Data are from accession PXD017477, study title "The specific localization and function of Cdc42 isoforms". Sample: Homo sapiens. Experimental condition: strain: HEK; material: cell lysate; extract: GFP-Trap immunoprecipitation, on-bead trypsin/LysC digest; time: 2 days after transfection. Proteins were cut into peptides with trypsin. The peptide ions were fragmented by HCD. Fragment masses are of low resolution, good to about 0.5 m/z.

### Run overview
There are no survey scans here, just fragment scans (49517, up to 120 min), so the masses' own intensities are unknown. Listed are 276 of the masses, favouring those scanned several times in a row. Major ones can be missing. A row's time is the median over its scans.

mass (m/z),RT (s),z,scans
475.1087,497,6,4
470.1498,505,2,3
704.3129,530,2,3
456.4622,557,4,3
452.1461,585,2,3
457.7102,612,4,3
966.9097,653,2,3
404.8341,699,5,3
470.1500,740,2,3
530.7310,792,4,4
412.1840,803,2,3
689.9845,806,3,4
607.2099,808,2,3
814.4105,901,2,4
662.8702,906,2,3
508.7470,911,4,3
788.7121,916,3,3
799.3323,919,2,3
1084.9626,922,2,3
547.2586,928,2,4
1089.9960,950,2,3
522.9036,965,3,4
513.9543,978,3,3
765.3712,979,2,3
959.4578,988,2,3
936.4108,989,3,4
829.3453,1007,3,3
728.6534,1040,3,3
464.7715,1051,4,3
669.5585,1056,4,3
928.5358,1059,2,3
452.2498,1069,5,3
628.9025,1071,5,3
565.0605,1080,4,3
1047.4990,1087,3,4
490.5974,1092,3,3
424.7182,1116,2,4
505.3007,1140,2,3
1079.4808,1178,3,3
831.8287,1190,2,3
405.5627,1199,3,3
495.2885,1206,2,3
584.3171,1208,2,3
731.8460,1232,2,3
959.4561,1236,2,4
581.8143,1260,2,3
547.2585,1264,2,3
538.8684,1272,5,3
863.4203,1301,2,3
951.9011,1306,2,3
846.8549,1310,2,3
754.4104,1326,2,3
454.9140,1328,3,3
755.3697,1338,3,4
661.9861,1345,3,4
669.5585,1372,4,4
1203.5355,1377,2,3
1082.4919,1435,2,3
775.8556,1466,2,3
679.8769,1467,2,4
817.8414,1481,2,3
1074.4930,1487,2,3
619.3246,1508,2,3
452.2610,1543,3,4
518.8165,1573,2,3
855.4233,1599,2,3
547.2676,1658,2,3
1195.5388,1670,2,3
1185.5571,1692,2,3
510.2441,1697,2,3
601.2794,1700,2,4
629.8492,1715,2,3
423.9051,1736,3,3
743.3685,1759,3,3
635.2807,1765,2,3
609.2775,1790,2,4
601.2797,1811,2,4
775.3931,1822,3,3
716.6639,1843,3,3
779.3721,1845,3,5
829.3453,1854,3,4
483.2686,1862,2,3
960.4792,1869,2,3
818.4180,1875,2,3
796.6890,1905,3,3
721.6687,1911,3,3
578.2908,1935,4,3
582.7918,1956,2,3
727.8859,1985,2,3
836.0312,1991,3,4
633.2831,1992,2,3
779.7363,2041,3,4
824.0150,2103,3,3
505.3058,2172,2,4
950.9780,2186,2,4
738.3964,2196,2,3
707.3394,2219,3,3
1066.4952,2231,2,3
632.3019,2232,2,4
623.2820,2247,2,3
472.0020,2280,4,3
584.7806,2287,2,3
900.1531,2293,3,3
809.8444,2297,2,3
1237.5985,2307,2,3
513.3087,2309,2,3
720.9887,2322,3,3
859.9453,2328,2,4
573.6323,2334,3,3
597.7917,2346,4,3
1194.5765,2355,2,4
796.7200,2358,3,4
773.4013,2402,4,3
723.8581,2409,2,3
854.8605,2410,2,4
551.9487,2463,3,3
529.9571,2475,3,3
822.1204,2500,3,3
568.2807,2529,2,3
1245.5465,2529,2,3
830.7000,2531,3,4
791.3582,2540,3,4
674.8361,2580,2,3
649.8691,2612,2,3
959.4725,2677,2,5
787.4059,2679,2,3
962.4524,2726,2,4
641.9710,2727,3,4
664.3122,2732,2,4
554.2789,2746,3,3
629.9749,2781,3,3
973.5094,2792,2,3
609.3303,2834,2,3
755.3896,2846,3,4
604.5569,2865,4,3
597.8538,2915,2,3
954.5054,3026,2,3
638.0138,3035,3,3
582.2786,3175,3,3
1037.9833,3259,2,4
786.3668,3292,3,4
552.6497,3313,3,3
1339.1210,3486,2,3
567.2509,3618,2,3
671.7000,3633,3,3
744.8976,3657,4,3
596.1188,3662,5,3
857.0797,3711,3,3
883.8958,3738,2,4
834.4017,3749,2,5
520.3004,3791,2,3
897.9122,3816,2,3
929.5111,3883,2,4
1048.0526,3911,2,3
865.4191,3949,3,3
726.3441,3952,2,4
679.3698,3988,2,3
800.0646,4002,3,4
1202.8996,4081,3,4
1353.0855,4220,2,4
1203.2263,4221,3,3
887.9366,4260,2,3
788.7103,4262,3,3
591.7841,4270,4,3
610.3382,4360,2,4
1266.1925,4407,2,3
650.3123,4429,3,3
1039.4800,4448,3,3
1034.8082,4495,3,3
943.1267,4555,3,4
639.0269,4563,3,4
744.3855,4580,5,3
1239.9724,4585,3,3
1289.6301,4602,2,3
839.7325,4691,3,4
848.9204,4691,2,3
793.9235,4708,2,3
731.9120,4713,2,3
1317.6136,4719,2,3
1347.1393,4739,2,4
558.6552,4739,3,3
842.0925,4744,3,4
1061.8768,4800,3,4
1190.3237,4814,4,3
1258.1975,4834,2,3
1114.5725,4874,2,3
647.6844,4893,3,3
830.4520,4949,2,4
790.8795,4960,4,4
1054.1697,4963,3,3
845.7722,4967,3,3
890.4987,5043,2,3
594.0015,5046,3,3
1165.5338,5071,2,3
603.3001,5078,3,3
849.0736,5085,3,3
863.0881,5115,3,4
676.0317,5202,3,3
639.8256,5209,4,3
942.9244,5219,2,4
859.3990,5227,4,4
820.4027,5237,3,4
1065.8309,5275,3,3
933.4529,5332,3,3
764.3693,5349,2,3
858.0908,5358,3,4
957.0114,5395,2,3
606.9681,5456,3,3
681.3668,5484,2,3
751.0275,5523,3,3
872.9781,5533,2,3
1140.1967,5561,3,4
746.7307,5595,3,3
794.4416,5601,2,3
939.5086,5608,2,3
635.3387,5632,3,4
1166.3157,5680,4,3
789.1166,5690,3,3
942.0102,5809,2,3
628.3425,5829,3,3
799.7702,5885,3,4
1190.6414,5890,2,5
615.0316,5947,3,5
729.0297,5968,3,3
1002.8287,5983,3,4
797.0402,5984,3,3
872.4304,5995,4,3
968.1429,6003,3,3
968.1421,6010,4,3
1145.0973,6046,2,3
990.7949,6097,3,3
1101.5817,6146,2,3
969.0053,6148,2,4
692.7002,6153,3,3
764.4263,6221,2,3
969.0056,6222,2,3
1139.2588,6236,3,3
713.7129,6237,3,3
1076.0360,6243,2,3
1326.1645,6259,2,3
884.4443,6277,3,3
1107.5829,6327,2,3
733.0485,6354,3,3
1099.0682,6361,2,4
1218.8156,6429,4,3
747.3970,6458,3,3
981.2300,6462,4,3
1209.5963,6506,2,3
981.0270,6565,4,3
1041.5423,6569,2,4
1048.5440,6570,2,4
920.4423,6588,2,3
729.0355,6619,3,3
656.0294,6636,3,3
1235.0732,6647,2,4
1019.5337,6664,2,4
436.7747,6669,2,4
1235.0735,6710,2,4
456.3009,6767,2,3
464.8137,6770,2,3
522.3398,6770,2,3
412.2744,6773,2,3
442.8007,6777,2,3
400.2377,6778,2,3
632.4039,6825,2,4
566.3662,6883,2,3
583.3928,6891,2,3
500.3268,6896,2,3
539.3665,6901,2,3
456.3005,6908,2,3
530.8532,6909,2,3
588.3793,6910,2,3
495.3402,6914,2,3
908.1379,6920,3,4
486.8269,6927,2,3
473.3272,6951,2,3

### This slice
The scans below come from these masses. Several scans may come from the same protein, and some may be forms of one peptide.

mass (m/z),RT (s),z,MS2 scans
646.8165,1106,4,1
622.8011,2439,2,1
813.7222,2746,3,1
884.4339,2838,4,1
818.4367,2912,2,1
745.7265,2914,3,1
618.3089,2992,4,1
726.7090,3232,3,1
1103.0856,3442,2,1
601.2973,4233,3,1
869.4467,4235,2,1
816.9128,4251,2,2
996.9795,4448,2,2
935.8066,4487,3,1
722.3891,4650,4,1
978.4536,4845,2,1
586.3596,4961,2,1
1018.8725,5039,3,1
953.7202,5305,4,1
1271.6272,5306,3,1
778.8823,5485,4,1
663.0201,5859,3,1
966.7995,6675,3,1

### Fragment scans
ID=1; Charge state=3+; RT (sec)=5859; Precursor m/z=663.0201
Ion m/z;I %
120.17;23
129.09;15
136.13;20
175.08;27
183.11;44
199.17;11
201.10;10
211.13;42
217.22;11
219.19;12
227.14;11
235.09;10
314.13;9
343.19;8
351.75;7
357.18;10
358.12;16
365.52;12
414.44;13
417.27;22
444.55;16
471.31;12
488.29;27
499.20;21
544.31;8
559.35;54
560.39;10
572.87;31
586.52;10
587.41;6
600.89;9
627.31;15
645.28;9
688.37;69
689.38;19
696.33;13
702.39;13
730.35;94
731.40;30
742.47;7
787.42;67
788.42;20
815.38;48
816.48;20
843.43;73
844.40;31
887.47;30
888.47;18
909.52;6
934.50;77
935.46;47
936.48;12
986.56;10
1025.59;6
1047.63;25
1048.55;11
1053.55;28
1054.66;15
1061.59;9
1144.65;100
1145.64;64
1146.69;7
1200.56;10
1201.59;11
Leading candidate: GRGIDQCIPLFVEAALER
Conf.: fairly confident, 90%
From: Importin-7 (IPO7, O95373)
Annotated peaks:
ion	m/z
y1 +R	175.08
y3 +LE	417.27
y4 +A	488.29
y5 +A	559.35
y6 +E	688.37
y7 +V	787.42
y8 +F	934.50
y9 +L	1047.63
y10 +P	1144.65
y10(2+)	572.87
y16(2+)	887.47
b3(2+) +GRG	136.13
b5 +ID	499.20
b6 +Q	627.31
b6(2+)	314.13
b7 +C	730.35
b8 +I	843.43
b10 +PL	1053.55
b11 +F	1200.56
b11(2+)	600.89
a7	702.39
a8	815.38
a10	1025.59
imm(F)	120.17
y5 13C	560.39
y6 13C	689.38
b7 13C	731.40
y7 13C	788.42
b8 13C	844.40
y8 13C	935.46
y9 13C	1048.55
b10 13C	1054.66
y10 13C	1145.64

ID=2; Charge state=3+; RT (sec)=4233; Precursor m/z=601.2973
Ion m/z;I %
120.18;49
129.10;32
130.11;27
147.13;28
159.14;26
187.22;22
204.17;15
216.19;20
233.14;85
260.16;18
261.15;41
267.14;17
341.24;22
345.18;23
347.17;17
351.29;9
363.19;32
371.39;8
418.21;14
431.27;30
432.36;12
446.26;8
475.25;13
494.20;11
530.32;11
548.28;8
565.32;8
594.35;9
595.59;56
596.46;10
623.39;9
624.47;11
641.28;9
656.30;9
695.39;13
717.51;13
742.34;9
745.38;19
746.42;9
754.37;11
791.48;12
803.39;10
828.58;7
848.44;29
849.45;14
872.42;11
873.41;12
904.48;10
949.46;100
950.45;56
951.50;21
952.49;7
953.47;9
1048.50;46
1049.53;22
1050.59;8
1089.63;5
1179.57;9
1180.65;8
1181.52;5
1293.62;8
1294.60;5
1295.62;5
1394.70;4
Leading candidate: IFFTNMVTCSQVHFK
Conf.: fairly confident, 90%
From: Protein zwilch homolog (ZWILCH, Q9H900)
Annotated peaks:
ion	m/z
y1 +K	147.13
y3 +HF	431.27
y3(2+)	216.19
y4 +V	530.32
y6 +SQ	745.38
y7 +C	848.44
y8 +T	949.46
y8(2+)	475.25
y9 +V	1048.50
y10 +M	1179.57
y11 +N	1293.62
y12 +T	1394.70
b2 +IF	261.15
b5 +FTN	623.39
b6 +M	754.37
b14(2+)	828.58
y1-H2O	129.10
y5-NH3	641.28
b7-H2O(2+)	418.21
a2	233.14
parent-H2O(3+)	595.59
imm(F)	120.18
y3 13C	432.36
y6 13C	746.42
y7 13C	849.45
y8 13C	950.45
y9 13C	1049.53
y10 13C	1180.65
y11 13C	1294.60

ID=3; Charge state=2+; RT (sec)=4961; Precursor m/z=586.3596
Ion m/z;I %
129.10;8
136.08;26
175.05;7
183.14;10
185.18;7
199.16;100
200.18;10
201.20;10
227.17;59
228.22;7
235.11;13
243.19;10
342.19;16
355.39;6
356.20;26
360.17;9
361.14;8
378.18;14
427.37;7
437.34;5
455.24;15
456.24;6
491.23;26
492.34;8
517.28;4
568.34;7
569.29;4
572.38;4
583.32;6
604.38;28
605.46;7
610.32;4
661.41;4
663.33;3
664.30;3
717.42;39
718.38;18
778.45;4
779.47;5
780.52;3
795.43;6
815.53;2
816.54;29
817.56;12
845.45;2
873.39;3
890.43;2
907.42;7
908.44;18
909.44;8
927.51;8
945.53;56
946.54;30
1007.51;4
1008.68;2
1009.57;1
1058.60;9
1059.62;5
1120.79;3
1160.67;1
Leading candidate: LLEVIILQCK
Conf.: fairly confident, 90%
From: Importin-7 (IPO7, O95373) (or a close relative)
Annotated peaks:
ion	m/z
y3 +QCK	378.18
y4 +L	491.23
y5 +I	604.38
y6 +I	717.42
y7 +V	816.54
y8 +E	945.53
y9 +L	1058.60
b2 +LL	227.17
b3 +E	356.20
b4 +V	455.24
b5 +I	568.34
y1-H2O	129.10
y3-H2O	360.17
y8-H2O	927.51
b4-H2O	437.34
b9-H2O	1007.51
a2	199.16
a4	427.37
b4 13C	456.24
y4 13C	492.34
y5 13C	605.46
y6 13C	718.38
y7 13C	817.56
y8 13C	946.54
y9 13C	1059.62

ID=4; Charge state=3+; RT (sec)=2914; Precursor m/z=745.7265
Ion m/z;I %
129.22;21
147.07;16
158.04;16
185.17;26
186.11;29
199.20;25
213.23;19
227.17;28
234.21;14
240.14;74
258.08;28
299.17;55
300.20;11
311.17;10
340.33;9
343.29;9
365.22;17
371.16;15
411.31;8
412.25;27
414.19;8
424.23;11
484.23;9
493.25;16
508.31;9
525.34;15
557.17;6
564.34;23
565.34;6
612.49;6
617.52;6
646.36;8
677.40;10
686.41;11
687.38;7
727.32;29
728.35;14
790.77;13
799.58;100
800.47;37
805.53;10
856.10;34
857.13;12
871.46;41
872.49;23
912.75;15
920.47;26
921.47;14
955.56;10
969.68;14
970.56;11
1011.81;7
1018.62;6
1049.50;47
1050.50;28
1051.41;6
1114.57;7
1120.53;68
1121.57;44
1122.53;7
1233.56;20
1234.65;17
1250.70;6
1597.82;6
Leading candidate: NALLLLPEEQQDPKQENGAK
Conf.: confident, 99%
From: CCR4-NOT transcription complex subunit 10 (CNOT10, Q9H9A5)
Annotated peaks:
ion	m/z
y1 +K	147.07
y6	646.36
y8 +PK	871.46
y10 +QD	1114.57
y12(2+) +EQ	686.41
y14 +PE	1597.82
y14(2+)	799.58
y15(2+) +L	856.10
y16(2+) +L	912.75
b2 +NA	186.11
b3 +L	299.17
b4 +L	412.25
b5 +L	525.34
y3-NH3	258.08
y4-H2O	371.16
y12-H2O(2+)	677.40
b5-NH3	508.31
a2	158.04
y8 13C	872.49

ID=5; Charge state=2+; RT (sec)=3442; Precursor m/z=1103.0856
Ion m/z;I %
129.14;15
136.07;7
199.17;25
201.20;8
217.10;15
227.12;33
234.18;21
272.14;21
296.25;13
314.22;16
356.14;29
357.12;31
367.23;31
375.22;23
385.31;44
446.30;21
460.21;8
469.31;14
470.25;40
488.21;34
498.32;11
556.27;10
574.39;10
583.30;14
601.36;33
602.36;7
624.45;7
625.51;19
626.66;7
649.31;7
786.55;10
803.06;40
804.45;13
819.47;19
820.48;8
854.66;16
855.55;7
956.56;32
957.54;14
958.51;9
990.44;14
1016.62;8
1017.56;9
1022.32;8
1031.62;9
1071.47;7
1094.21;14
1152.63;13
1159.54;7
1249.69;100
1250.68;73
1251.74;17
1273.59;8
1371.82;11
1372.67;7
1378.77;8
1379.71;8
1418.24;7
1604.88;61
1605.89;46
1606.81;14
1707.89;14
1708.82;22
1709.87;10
Leading candidate: LLSALCPEEPPVHSSAQIVSK
Conf.: fairly confident, 90%
From: Translation initiation factor eIF2B subunit gamma (EIF2B3, Q9NR50)
Annotated peaks:
ion	m/z
y2 +SK	234.18
y4 +IV	446.30
y5 +Q	574.39
y8 +SSA	819.47
y9 +H	956.56
y11 +PV	1152.63
y12 +P	1249.69
y12(2+)	625.51
y13 +E	1378.77
y15 +PE	1604.88
y15(2+)	803.06
y16 +C	1707.89
y16(2+)	854.66
b2 +LL	227.12
b3 +S	314.22
b4 +A	385.31
b5 +L	498.32
b6 +C	601.36
y1-H2O	129.14
y2-NH3	217.10
y5-H2O	556.27
b3-H2O	296.25
b4-H2O	367.23
b6-H2O	583.30
a2	199.17
parent-H2O(2+)	1094.21
b6 13C	602.36
y8 13C	820.48
y9 13C	957.54
y12 13C	1250.68
y13 13C	1379.71
y15 13C	1605.89

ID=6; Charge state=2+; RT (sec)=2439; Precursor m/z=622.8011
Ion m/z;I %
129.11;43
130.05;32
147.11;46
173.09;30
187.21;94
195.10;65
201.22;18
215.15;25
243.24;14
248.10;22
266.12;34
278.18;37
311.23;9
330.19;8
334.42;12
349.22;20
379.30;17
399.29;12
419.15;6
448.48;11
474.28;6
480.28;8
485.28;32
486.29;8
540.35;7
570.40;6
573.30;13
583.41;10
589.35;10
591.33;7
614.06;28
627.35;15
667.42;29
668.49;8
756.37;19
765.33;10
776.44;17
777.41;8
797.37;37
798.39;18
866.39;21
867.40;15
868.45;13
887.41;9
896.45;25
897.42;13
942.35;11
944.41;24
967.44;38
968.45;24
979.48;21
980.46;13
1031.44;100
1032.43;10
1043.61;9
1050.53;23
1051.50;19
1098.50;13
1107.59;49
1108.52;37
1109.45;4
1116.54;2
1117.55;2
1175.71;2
Leading candidate: no peptide assigned

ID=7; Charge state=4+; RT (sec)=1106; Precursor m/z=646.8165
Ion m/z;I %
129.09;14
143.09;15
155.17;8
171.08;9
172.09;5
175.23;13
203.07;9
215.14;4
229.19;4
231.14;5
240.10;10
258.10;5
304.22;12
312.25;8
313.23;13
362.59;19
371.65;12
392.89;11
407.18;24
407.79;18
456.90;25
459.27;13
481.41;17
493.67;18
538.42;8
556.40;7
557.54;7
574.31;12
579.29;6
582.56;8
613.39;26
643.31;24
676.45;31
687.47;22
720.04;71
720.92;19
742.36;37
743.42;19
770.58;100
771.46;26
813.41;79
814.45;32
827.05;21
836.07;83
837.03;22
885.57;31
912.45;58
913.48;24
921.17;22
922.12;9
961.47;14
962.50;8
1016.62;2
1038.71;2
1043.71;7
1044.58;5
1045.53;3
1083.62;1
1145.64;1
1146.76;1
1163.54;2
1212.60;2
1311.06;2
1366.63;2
Leading candidate: AAEQGWVDGQLQLGSMYYNGIGVK
Conf.: fairly confident, 90%
From: Protein sel-1 homolog 1 (SEL1L, Q9UBV2)
Annotated peaks:
ion	m/z
y15(2+)	836.07
b2 +AA	143.09
b6	643.31
b7 +V	742.36
b7(2+)	371.65
b15(2+)	770.58
y1-H2O	129.09
y15-H2O(2+)	827.05
b7 13C	743.42

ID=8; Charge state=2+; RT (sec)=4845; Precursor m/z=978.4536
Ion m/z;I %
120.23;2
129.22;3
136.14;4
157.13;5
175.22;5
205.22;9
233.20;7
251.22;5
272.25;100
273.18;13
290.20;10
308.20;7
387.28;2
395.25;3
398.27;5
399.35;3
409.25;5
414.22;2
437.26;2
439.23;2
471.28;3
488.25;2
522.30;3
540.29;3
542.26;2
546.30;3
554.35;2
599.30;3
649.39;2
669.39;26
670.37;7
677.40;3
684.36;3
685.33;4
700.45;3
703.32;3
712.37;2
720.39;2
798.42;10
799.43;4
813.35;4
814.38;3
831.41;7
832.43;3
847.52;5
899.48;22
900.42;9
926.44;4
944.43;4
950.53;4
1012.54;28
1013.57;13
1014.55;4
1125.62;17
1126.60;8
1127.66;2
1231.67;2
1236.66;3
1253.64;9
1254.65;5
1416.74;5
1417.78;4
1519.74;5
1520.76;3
Leading candidate: TMGFCYQILTEPNADPR
Conf.: fairly confident, 90%
From: Importin-7 (IPO7, O95373)
Annotated peaks:
ion	m/z
y1 +R	175.22
y2 +P	272.25
y3 +D	387.28
y6 +PNA	669.39
y7 +E	798.42
y8 +T	899.48
y9 +L	1012.54
y10 +I	1125.62
y11 +Q	1253.64
y12 +Y	1416.74
y13 +C	1519.74
b2 +TM	233.20
b3 +G	290.20
b4 +F	437.26
b5 +C	540.29
b6 +Y	703.32
b7 +Q	831.41
b8 +I	944.43
y1-H2O	157.13
y5-H2O	554.35
y11-NH3	1236.66
b5-H2O	522.30
b6-H2O	685.33
b7-H2O	813.35
b8-H2O	926.44
a2	205.22
a4	409.25
imm(Y)	136.14
y6 13C	670.37
y7 13C	799.43
b7 13C	832.43
y8 13C	900.42
y9 13C	1013.57
y10 13C	1126.60
y11 13C	1254.65
y12 13C	1417.78
y13 13C	1520.76

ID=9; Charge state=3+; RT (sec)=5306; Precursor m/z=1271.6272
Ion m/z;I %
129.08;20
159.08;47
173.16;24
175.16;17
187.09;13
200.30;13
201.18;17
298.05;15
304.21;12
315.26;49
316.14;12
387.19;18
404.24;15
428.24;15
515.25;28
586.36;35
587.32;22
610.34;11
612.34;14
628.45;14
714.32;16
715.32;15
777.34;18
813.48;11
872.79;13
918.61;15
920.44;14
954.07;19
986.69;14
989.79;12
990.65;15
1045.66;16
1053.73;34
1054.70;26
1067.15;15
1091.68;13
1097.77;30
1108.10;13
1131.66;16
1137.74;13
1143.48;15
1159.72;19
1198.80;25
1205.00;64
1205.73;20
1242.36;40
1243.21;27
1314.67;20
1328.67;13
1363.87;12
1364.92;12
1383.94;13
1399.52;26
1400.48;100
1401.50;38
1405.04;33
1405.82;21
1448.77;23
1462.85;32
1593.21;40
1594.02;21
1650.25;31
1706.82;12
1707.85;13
Leading candidate: TVWQLSDSSPIDHLNFHKPDFSELTLNGSLEER selected as M+1
Conf.: leaning, 75%
Also possible: TVWQLSDSSPIDHLNFHKPDFSELTLN(+0.98)GSLEER, doubtful, 5%; TVWQLSDSSPIDHLN(+0.98)FHKPDFSELTLNGSLEER, doubtful, 5%
From: Protein zwilch homolog (ZWILCH, Q9H900)
Annotated peaks for the first candidate:
ion	m/z
y1 +R	175.16
y2 +E	304.21
y10	1131.66
y15	1706.82
y16(3+) +K	612.34
y17(2+) +H	986.69
y21(2+)	1242.36
y24(2+) +PID	1405.04
y28(2+)	1593.21
y31(3+) +WQL	1205.00
b2 +TV	201.18
b3 +W	387.19
b4 +Q	515.25
b5 +L	628.45
b17(2+)	989.79
b18(2+) +K	1053.73
b20(2+) +PD	1159.72
y19-H2O(2+)	1108.10
b5-H2O	610.34
b7-NH3	813.48
a2	173.16
imm(W)	159.08
y15 13C	1707.85

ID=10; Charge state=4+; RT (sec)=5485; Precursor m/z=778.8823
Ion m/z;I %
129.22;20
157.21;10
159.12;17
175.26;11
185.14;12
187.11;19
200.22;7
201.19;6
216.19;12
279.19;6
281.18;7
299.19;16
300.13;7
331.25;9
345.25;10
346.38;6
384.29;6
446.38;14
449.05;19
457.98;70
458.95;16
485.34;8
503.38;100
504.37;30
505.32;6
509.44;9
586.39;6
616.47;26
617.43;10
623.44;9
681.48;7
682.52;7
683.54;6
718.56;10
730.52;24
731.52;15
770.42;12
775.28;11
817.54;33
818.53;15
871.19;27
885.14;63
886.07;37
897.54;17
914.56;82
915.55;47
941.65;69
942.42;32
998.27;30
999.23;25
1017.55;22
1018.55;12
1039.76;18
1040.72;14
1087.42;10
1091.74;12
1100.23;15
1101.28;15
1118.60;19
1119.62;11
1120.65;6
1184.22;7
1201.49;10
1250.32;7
Leading candidate: SKDYEFMWNPHLGYILTCPSNLGTGLR
Conf.: fairly confident, 90%
From: Creatine kinase B-type (CKB, P12277)
Annotated peaks:
ion	m/z
y1 +R	175.26
y3 +GL	345.25
y4 +T	446.38
y5 +G	503.38
y6 +L	616.47
y7 +N	730.52
y8 +S	817.54
y9 +P	914.56
y9(2+)	457.98
y10 +C	1017.55
y10(2+)	509.44
y11 +T	1118.60
b2 +SK	216.19
b3 +D	331.25
b5 +YE	623.44
b6 +F	770.42
b8 +MW	1087.42
b9 +N	1201.49
b11(2+) +PH	718.56
b14(2+) +LGY	885.14
b15(2+) +I	941.65
b16(2+) +L	998.27
b18(2+) +TC	1100.23
y1-H2O	157.21
y5-H2O	485.34
y9-NH3	897.54
b17-H2O(2+)	1039.76
imm(W)	159.12
y5 13C	504.37
y6 13C	617.43
y8 13C	818.53
y9 13C	915.55
y10 13C	1018.55
y11 13C	1119.62

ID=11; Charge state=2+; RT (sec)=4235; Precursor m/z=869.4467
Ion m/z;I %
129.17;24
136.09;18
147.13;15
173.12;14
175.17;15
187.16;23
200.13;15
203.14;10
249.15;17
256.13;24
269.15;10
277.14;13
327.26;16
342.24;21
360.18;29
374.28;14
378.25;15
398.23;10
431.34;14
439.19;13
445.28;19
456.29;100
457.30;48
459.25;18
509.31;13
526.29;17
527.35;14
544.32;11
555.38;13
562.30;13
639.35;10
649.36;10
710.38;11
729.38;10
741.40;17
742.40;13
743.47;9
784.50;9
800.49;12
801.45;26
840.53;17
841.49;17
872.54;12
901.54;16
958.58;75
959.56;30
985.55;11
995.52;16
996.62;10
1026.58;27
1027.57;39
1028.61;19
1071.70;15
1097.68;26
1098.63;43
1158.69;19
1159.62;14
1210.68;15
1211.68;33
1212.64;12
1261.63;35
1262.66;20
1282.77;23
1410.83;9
Leading candidate: EFTVCSIGTANAVAGAVK
Conf.: fairly confident, 90%
From: Nuclear pore complex protein Nup160 (NUP160, Q12769)
Annotated peaks:
ion	m/z
y1 +K	147.13
y4 +GAV	374.28
y5 +A	445.28
y6 +V	544.32
y8 +NA	729.38
y9 +A	800.49
y10 +T	901.54
y11 +G	958.58
y12 +I	1071.70
y13 +S	1158.69
y14 +C	1261.63
b2 +EF	277.14
b3 +T	378.25
y1-H2O	129.17
y6-H2O	526.29
b3-H2O	360.18
b4-H2O	459.25
b5-H2O	562.30
b6-H2O	649.36
a2	249.15
a6	639.35
y11 13C	959.56
y13 13C	1159.62
y14 13C	1262.66

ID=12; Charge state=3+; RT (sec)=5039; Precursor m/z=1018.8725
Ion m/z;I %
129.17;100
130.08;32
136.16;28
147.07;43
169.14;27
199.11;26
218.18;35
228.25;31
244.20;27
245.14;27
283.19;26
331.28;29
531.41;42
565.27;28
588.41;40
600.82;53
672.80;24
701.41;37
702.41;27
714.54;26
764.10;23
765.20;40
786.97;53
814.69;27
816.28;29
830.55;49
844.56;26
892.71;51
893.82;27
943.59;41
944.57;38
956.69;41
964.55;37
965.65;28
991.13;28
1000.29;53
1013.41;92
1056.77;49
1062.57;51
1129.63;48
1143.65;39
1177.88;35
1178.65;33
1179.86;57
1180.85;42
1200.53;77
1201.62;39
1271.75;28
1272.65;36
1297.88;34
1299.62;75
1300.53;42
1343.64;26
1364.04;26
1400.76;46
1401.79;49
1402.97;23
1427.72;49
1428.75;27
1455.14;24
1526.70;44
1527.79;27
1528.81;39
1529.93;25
Leading candidate: RDIQENDEEAVQVKEQSILELGSLLAK
Conf.: confident, 99%
From: 26S proteasome non-ATPase regulatory subunit 11 (PSMD11, O00231)
Annotated peaks:
ion	m/z
y1 +K	147.07
y2 +A	218.18
y3 +L	331.28
y5 +SL	531.41
y6 +G	588.41
y7 +L	701.41
y8 +E	830.55
y9 +L	943.59
y11 +SI	1143.65
y12 +Q	1271.75
y13 +E	1400.76
y14 +K	1528.81
y14(2+)	765.20
y15(2+) +V	814.69
b9	1129.63
b9(2+)	565.27
b10 +A	1200.53
b10(2+)	600.82
b11 +V	1299.62
b12 +Q	1427.72
b12(2+)	714.54
b13 +V	1526.70
b13(2+)	764.10
b15(2+) +KE	892.71
b16(2+) +Q	956.69
b17(2+) +S	1000.29
b20(2+) +ILE	1177.88
b26(2+)	1455.14
b17-H2O(2+)	991.13
a2	244.20
a1 or y1-H2O	129.17
y10 or b18(2+)	1056.77
b10 13C	1201.62
b11 13C	1300.53
y13 13C	1401.79
b12 13C	1428.75
b13 13C	1527.79
y14 13C	1529.93

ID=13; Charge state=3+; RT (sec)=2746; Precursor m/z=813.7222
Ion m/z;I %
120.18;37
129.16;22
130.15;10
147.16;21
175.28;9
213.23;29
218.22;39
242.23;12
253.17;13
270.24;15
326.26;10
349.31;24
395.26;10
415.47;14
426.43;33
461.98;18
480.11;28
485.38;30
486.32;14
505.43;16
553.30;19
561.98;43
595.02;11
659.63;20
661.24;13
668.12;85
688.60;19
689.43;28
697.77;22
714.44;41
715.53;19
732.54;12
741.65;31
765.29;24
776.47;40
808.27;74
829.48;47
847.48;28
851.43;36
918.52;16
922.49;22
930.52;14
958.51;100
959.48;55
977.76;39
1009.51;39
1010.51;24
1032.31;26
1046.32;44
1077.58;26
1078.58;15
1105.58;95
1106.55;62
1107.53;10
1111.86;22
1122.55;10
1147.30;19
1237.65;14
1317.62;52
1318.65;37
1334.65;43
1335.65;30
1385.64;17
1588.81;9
Leading candidate: LRFPAEDEFPDLSAHNNHMAK
Conf.: confident, 99%
From: Creatine kinase B-type (CKB, P12277)
Annotated peaks:
ion	m/z
y1 +K	147.16
y2 +A	218.22
y3 +M	349.31
y3(2+)	175.28
y4 +H	486.32
y7 +HNN	851.43
y7(2+)	426.43
y8 +A	922.49
y8(2+)	461.98
y9 +S	1009.51
y9(2+)	505.43
y10 +L	1122.55
y10(2+)	561.98
y11 +D	1237.65
y12 +P	1334.65
y12(2+)	668.12
y20(3+)	776.47
b2 +LR	270.24
b7	829.48
b7(2+)	415.47
b8 +E	958.51
b8(2+)	480.11
b9 +F	1105.58
b11 +PD	1317.62
b11(2+)	659.63
b14 +LSA	1588.81
b17(2+) +HNN	977.76
b18(2+) +H	1046.32
b18(3+)	697.77
b19(2+) +M	1111.86
b20(2+) +A	1147.30
b20(3+)	765.29
y1-H2O	129.16
y13-H2O(2+)	732.54
b2-NH3	253.17
a2	242.23
a8	930.52
a9	1077.58
b6 or y6	714.44
y13(2+) or b19(3+)	741.65
imm(F)	120.18
b8 13C	959.48
y9 13C	1010.51
b9 13C	1106.55
b11 13C	1318.65
y12 13C	1335.65

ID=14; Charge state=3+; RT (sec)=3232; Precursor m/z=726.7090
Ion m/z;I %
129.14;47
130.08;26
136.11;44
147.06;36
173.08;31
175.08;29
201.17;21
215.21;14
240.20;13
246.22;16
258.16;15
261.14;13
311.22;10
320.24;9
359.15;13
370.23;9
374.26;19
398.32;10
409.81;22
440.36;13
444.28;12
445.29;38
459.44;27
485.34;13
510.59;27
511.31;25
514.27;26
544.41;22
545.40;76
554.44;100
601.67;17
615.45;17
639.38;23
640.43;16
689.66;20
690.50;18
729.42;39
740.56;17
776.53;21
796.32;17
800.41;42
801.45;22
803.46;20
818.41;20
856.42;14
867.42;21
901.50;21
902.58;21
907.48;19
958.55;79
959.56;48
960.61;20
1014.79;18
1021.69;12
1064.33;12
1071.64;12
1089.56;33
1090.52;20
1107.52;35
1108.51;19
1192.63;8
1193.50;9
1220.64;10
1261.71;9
Relative to scan 11, this peptide measures about 440.23 Da heavier. The peaks in common include scan 11's y5, y6, y8, y9, y10, y11, y12 and y14. Moved by the same mass: that scan's b3 to 818.41 (b6 here).
Leading candidate: HFREFTVCSIGTANAVAGAVK
Conf.: fairly confident, 90%
From: Nuclear pore complex protein Nup160 (NUP160, Q12769)
Annotated peaks:
ion	m/z
y1 +K	147.06
y2 +V	246.22
y4 +GA	374.26
y5 +A	445.29
y6 +V	544.41
y7 +A	615.45
y8 +N	729.42
y9 +A	800.41
y10 +T	901.50
y11 +G	958.55
y12 +I	1071.64
y14 +CS	1261.71
b5(2+)	359.15
b6 +T	818.41
b6(2+)	409.81
b7(2+) +V	459.44
b9 +CS	1107.52
b9(2+)	554.44
b10 +I	1220.64
b11(2+) +G	639.38
b16(2+)	867.42
y1-H2O	129.14
b9-H2O	1089.56
y9 13C	801.45
y11 13C	959.56
b9 13C	1108.51

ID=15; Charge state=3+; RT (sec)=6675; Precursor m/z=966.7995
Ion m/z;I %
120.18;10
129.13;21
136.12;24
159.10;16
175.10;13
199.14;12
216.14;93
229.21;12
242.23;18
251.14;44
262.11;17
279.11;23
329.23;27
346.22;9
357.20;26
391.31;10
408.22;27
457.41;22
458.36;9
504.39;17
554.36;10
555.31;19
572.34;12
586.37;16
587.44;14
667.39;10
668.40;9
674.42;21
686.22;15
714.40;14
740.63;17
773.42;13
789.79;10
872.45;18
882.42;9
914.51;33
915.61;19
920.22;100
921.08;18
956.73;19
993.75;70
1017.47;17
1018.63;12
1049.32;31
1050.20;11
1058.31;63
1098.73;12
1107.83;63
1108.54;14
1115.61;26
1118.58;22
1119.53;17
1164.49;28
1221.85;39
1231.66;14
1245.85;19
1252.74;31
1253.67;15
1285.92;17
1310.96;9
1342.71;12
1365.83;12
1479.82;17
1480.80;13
Leading candidate: DYEFMWNPHLGYILTCPSNLGTGLR selected as M+1
Conf.: fairly confident, 90%
From: Creatine kinase B-type (CKB, P12277)
Annotated peaks:
ion	m/z
y1 +R	175.10
y9	914.51
y10 +C	1017.47
y11 +T	1118.58
y12 +L	1231.66
y18(2+)	956.73
y22(2+)	1245.85
b2 +DY	279.11
b3 +E	408.22
b4 +F	555.31
b5 +M	686.22
b6 +W	872.45
b10(2+)	667.39
a2	251.14
imm(F)	120.18
imm(Y)	136.12
imm(W)	159.10
y9 13C	915.61
y10 13C	1018.63
y11 13C	1119.53

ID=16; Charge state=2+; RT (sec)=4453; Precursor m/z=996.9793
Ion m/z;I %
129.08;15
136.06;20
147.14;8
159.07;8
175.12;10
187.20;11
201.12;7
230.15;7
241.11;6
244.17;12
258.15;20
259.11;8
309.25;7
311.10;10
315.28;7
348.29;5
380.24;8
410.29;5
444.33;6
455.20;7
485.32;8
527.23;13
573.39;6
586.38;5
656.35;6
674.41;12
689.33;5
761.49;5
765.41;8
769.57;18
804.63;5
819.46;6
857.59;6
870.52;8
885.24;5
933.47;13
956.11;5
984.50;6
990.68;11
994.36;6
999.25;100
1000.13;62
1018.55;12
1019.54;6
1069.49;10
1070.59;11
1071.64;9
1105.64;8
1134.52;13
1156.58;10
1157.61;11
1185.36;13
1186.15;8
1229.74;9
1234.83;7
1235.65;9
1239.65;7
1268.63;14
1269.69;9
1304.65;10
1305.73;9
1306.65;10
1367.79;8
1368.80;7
Leading candidate: no confident match

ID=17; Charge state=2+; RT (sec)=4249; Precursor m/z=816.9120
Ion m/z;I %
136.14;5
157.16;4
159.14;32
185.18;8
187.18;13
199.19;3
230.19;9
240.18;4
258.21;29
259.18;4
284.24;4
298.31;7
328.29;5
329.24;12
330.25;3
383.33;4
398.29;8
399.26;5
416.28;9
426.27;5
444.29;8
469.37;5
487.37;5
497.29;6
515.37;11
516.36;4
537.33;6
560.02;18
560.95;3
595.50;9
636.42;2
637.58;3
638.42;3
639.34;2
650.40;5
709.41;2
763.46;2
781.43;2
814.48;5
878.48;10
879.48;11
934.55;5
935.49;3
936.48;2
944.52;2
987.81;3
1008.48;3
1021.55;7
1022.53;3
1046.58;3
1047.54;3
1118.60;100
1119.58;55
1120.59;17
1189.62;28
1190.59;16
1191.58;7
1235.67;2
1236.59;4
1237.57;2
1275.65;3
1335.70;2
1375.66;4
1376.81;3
Leading candidate: SVAWAPSGNLLATCSR
Conf.: fairly confident, 90%
From: Probable cytosolic iron-sulfur protein assembly protein CIAO1 (CIAO1, O76071)
Annotated peaks:
ion	m/z
y5	537.33
y6 +L	650.40
y7 +L	763.46
y9 +GN	934.55
y10 +S	1021.55
y11 +P	1118.60
y11(2+)	560.02
y12 +A	1189.62
y12(2+)	595.50
y13 +W	1375.66
b2 +SV	187.18
b3 +A	258.21
b4 +W	444.29
b5 +A	515.37
y1-H2O	157.16
b3-H2O	240.18
b4-H2O	426.27
b5-H2O	497.29
a3	230.19
a4	416.28
a5	487.37
b5 13C	516.36
y9 13C	935.49
y10 13C	1022.53
y11 13C	1119.58
y12 13C	1190.59
y13 13C	1376.81

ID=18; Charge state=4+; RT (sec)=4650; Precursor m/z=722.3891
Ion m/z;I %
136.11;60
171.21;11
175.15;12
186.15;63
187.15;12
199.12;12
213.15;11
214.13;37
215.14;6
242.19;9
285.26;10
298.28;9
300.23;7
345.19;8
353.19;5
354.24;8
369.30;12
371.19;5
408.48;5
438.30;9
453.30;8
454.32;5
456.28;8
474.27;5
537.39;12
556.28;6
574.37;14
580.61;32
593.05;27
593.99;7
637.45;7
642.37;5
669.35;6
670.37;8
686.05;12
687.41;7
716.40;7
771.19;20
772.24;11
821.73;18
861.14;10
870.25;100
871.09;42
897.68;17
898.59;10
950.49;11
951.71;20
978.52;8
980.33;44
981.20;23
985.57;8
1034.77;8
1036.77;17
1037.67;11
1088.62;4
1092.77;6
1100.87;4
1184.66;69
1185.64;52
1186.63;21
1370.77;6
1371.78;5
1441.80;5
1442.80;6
Leading candidate: NVASVCLQIGYPTVASVPHSIINGYKR
Conf.: fairly confident, 90%
From: Large ribosomal subunit protein uL10 (RPLP0, P05388)
Annotated peaks:
ion	m/z
y1 +R	175.15
y5	637.45
y8 +SII	950.49
y10 +PH	1184.66
y10(2+)	593.05
y11(2+) +V	642.37
y12 +S	1370.77
y13 +A	1441.80
y14(2+) +V	771.19
y15(2+) +T	821.73
y16(2+) +P	870.25
y16(3+)	580.61
y17(2+) +Y	951.71
y18(2+) +G	980.33
y19(2+) +I	1036.77
y20(2+) +Q	1100.87
b2 +NV	214.13
b6	574.37
b7 +L	687.41
b10 +QIG	985.57
y16-H2O(2+)	861.14
b4-H2O	354.24
b5-H2O	453.30
b6-H2O	556.28
b7-H2O	669.35
b7-NH3	670.37
a2	186.15
b3 or y2-H2O	285.26
imm(Y)	136.11
y10 13C	1185.64
y12 13C	1371.78
y13 13C	1442.80

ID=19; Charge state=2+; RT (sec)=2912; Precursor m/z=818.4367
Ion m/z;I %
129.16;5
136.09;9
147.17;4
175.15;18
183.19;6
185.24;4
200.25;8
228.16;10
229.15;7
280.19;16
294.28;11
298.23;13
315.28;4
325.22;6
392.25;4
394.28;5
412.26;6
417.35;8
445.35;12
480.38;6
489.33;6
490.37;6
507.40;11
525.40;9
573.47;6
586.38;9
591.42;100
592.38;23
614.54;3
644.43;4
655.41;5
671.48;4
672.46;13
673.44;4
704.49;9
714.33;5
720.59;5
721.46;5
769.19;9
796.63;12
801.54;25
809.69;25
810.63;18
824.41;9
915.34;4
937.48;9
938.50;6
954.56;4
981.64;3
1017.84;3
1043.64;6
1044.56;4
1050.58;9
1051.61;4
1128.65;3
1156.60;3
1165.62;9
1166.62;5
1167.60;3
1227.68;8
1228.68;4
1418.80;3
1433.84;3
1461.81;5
Leading candidate: VTNRDIICQIAYAR
Conf.: fairly confident, 90%
From: Large ribosomal subunit protein uL18 (RPL5, P46777)
Annotated peaks:
ion	m/z
y1 +R	175.15
y4 +AYA	480.38
y6 +QI	721.46
y7 +C	824.41
y8 +I	937.48
y9 +I	1050.58
y10 +D	1165.62
y13(2+) +TNR	769.19
b3 +VTN	315.28
b5 +RD	586.38
b8 +IIC	915.34
b9 +Q	1043.64
b10 +I	1156.60
b11 +A	1227.68
b13 +YA	1461.81
y2-H2O	228.16
y3-NH3	392.25
y12-NH3	1418.80
b2-H2O	183.19
b3-NH3	298.23
a6	671.48
a10	1128.65
a13	1433.84
parent-H2O(2+)	809.69
imm(Y)	136.09
y8 13C	938.50
b9 13C	1044.56
y9 13C	1051.61
y10 13C	1166.62
b11 13C	1228.68

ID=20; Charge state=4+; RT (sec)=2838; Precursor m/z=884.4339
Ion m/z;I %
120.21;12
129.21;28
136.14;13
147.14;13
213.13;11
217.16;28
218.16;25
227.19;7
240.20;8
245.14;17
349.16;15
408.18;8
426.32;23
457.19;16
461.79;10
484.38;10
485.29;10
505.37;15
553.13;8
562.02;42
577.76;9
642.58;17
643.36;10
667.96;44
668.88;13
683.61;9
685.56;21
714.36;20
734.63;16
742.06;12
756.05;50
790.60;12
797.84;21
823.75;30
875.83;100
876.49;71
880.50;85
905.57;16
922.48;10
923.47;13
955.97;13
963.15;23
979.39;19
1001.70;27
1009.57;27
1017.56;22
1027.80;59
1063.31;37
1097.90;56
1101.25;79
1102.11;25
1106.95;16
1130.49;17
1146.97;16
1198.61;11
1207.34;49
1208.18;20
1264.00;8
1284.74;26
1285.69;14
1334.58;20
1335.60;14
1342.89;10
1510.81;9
Relative to scan 13, the neutral mass is about 1095.56 Da heavier. Shared peaks include that scan's y3, y7(2+), y8, y8(2+), y9, y10(2+), y12 and y12(2+). Moved by the same mass, divided by the ion's charge: scan 13's b7(2+) to 963.15 (b17(2+) here), b8(2+) to 1027.80 (b18(2+) here), b11(2+) to 1207.34 (b21(2+) here), b18(3+) to 1063.31 (b28(3+) here), b20(3+) to 1130.49 (b30(3+) here).
Leading candidate: PFSNSHNALKLRFPAEDEFPDLSAHNNHMAK
Conf.: confident, 99%
From: Creatine kinase B-type (CKB, P12277)
Annotated peaks:
ion	m/z
y1 +K	147.14
y3 +MA	349.16
y6 +NNH	714.36
y7(2+) +H	426.32
y8 +A	922.48
y8(2+)	461.79
y9 +S	1009.57
y10(2+) +L	562.02
y12 +PD	1334.58
y12(2+)	667.96
y25(3+)	955.97
y26(3+) +H	1001.70
y29(3+) +SNS	1097.90
b2 +PF	245.14
b12(2+)	683.61
b16(2+)	905.57
b17(2+) +D	963.15
b18(2+) +E	1027.80
b18(3+)	685.56
b19(2+) +F	1101.25
b19(3+)	734.63
b21(2+) +PD	1207.34
b22(2+) +L	1264.00
b24(2+) +SA	1342.89
b26(3+) +HN	979.39
b27(3+) +N	1017.56
b28(3+) +H	1063.31
b30(3+) +MA	1130.49
y1-H2O	129.21
y10-H2O(2+)	553.13
b2-H2O	227.19
a2	217.16
y9(2+) or a5	505.37
imm(F)	120.21
y12 13C	1335.60

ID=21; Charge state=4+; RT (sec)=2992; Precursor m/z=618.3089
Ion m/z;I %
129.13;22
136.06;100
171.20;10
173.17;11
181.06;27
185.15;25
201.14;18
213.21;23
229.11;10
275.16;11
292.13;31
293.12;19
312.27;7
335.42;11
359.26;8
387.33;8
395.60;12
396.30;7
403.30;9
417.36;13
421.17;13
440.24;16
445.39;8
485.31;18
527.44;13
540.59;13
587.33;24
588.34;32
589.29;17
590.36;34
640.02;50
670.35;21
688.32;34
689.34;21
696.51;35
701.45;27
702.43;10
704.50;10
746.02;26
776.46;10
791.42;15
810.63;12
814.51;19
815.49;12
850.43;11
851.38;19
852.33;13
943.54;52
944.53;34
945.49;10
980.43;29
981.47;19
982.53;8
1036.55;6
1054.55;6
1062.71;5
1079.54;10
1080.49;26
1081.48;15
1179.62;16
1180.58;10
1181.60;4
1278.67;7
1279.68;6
Leading candidate: RDPAFTYEVIVVDDGSKDQTSK
Conf.: confident, 99%
From: Dolichyl-phosphate beta-glucosyltransferase (ALG5, Q9Y673)
Annotated peaks:
ion	m/z
y8	850.43
y10 +DD	1080.49
y11 +V	1179.62
y11(2+)	590.36
y12 +V	1278.67
y12(2+)	640.02
y13(2+) +I	696.51
y14(2+) +V	746.02
y15(2+) +E	810.63
y19(3+)	701.45
b3(2+) +RDP	185.15
b4 +A	440.24
b5 +F	587.33
b6 +T	688.32
b7 +Y	851.38
b8 +E	980.43
b9 +V	1079.54
y7-NH3	776.46
b6-H2O	670.35
a1	129.13
imm(Y)	136.06
b7 13C	852.33
b8 13C	981.47
y10 13C	1081.48
y11 13C	1180.58
y12 13C	1279.68

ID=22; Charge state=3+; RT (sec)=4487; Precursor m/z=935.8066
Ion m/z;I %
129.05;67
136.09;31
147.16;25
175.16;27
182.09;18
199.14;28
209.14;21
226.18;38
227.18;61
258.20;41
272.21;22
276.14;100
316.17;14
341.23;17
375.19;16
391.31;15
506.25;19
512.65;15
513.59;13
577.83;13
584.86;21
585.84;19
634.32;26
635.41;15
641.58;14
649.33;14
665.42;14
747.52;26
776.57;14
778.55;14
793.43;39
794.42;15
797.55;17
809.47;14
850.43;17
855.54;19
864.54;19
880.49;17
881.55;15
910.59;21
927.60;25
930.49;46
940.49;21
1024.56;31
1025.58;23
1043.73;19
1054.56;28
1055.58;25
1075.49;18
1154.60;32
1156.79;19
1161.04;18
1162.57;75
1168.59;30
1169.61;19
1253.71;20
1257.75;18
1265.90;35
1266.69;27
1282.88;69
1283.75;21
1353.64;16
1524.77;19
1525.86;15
Leading candidate: RLFTFQFNNLGNTDINYIKDDTR
Conf.: confident, 99%
From: Ubiquitin carboxyl-terminal hydrolase 15 (USP15, Q9Y4E8)
Annotated peaks:
ion	m/z
y1 +R	175.16
y2 +T	276.14
y3 +D	391.31
y4 +D	506.25
y5 +K	634.32
y6 +I	747.52
y7 +Y	910.59
y8 +N	1024.56
y11 +TDI	1353.64
y13 +GN	1524.77
b3(2+) +RLF	209.14
b5 +TF	665.42
b6 +Q	793.43
b7 +F	940.49
b8 +N	1054.56
b9 +N	1168.59
b10(2+) +L	641.58
b21(2+)	1265.90
y2-H2O	258.20
a1	129.05
a10	1253.71
b9(2+) or y15(3+)	584.86
imm(Y)	136.09
b6 13C	794.42
y8 13C	1025.58
b9 13C	1169.61
y13 13C	1525.86

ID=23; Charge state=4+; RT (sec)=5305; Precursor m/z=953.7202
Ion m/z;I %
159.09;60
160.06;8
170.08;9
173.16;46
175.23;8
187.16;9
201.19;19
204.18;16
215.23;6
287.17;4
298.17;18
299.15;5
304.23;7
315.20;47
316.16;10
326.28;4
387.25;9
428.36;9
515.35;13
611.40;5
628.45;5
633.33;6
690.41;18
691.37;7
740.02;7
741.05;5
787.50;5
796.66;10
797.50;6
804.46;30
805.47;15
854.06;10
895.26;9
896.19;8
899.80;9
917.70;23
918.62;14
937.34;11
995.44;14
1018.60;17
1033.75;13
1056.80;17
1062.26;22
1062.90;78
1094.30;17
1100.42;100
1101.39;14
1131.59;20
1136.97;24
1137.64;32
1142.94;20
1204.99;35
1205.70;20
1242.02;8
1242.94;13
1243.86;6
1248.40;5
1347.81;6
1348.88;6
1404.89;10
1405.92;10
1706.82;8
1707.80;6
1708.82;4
Leading candidate: TVWQLSDSSPIDHLNFHKPDFSELTLNGSLEER
Conf.: confident, 99%
From: Protein zwilch homolog (ZWILCH, Q9H900)
Annotated peaks:
ion	m/z
y1 +R	175.23
y2 +E	304.23
y5 +SLE	633.33
y6 +G	690.41
y7 +N	804.46
y9 +TL	1018.60
y10 +L	1131.59
y12 +SE	1347.81
y15 +PDF	1706.82
y15(2+)	854.06
y21(2+)	1242.02
y24(2+) +PID	1404.89
y28(3+)	1062.26
y30(3+) +QL	1142.94
y31(3+) +W	1204.99
b2 +TV	201.19
b3 +W	387.25
b4 +Q	515.35
b5 +L	628.45
y2-NH3	287.17
y7-NH3	787.50
b5-NH3	611.40
a2	173.16
y30-H2O(3+) or y30-NH3(3+)	1136.97
imm(W)	159.09
y6 13C	691.37
y7 13C	805.47
y15 13C	1707.80

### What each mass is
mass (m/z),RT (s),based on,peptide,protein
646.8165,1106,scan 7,AAEQGWVDGQLQLGSMYYNGIGVK,SEL1L
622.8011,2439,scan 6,not assigned,-
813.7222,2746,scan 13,LRFPAEDEFPDLSAHNNHMAK,CKB
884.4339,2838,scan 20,PFSNSHNALKLRFPAEDEFPDLSAHNNHMAK,CKB
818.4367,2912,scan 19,VTNRDIICQIAYAR,RPL5
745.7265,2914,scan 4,NALLLLPEEQQDPKQENGAK,CNOT10
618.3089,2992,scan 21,RDPAFTYEVIVVDDGSKDQTSK,ALG5
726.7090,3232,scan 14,HFREFTVCSIGTANAVAGAVK,NUP160
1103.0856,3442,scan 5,LLSALCPEEPPVHSSAQIVSK,EIF2B3
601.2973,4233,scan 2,IFFTNMVTCSQVHFK,ZWILCH
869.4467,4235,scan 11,EFTVCSIGTANAVAGAVK,NUP160
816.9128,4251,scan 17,SVAWAPSGNLLATCSR,CIAO1
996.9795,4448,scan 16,not assigned,-
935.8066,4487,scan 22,RLFTFQFNNLGNTDINYIKDDTR,USP15
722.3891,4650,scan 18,NVASVCLQIGYPTVASVPHSIINGYKR,RPLP0
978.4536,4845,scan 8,TMGFCYQILTEPNADPR,IPO7
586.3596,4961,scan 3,LLEVIILQCK,IPO7 (or a close relative)
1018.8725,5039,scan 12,RDIQENDEEAVQVKEQSILELGSLLAK,PSMD11
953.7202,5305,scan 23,TVWQLSDSSPIDHLNFHKPDFSELTLNGSLEER,ZWILCH
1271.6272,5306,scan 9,TVWQLSDSSPIDHLNFHKPDFSELTLNGSLEER selected as M+1 (uncertain),ZWILCH
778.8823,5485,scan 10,SKDYEFMWNPHLGYILTCPSNLGTGLR,CKB
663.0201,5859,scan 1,GRGIDQCIPLFVEAALER,IPO7
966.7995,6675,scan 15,DYEFMWNPHLGYILTCPSNLGTGLR selected as M+1,CKB

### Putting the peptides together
- Scans 1, 3 and 8: 3 peptides of Importin-7 (IPO7, O95373). These scans cover residues 411-427 and 741-768 of its 1038 residues. 1 of the peptides could also come from a close relative.
- Scans 2, 9 and 23: 2 peptides of Protein zwilch homolog (ZWILCH, Q9H900). These scans cover residues 544-591 of its 591 residues.
- Scans 10, 13, 15 and 20: 4 peptides of Creatine kinase B-type (CKB, P12277). These scans cover residues 2-32 and 266-292 of its 381 residues.
- Scans 11 and 14: 2 peptides of Nuclear pore complex protein Nup160 (NUP160, Q12769). These scans cover residues 58-78 of its 1436 residues.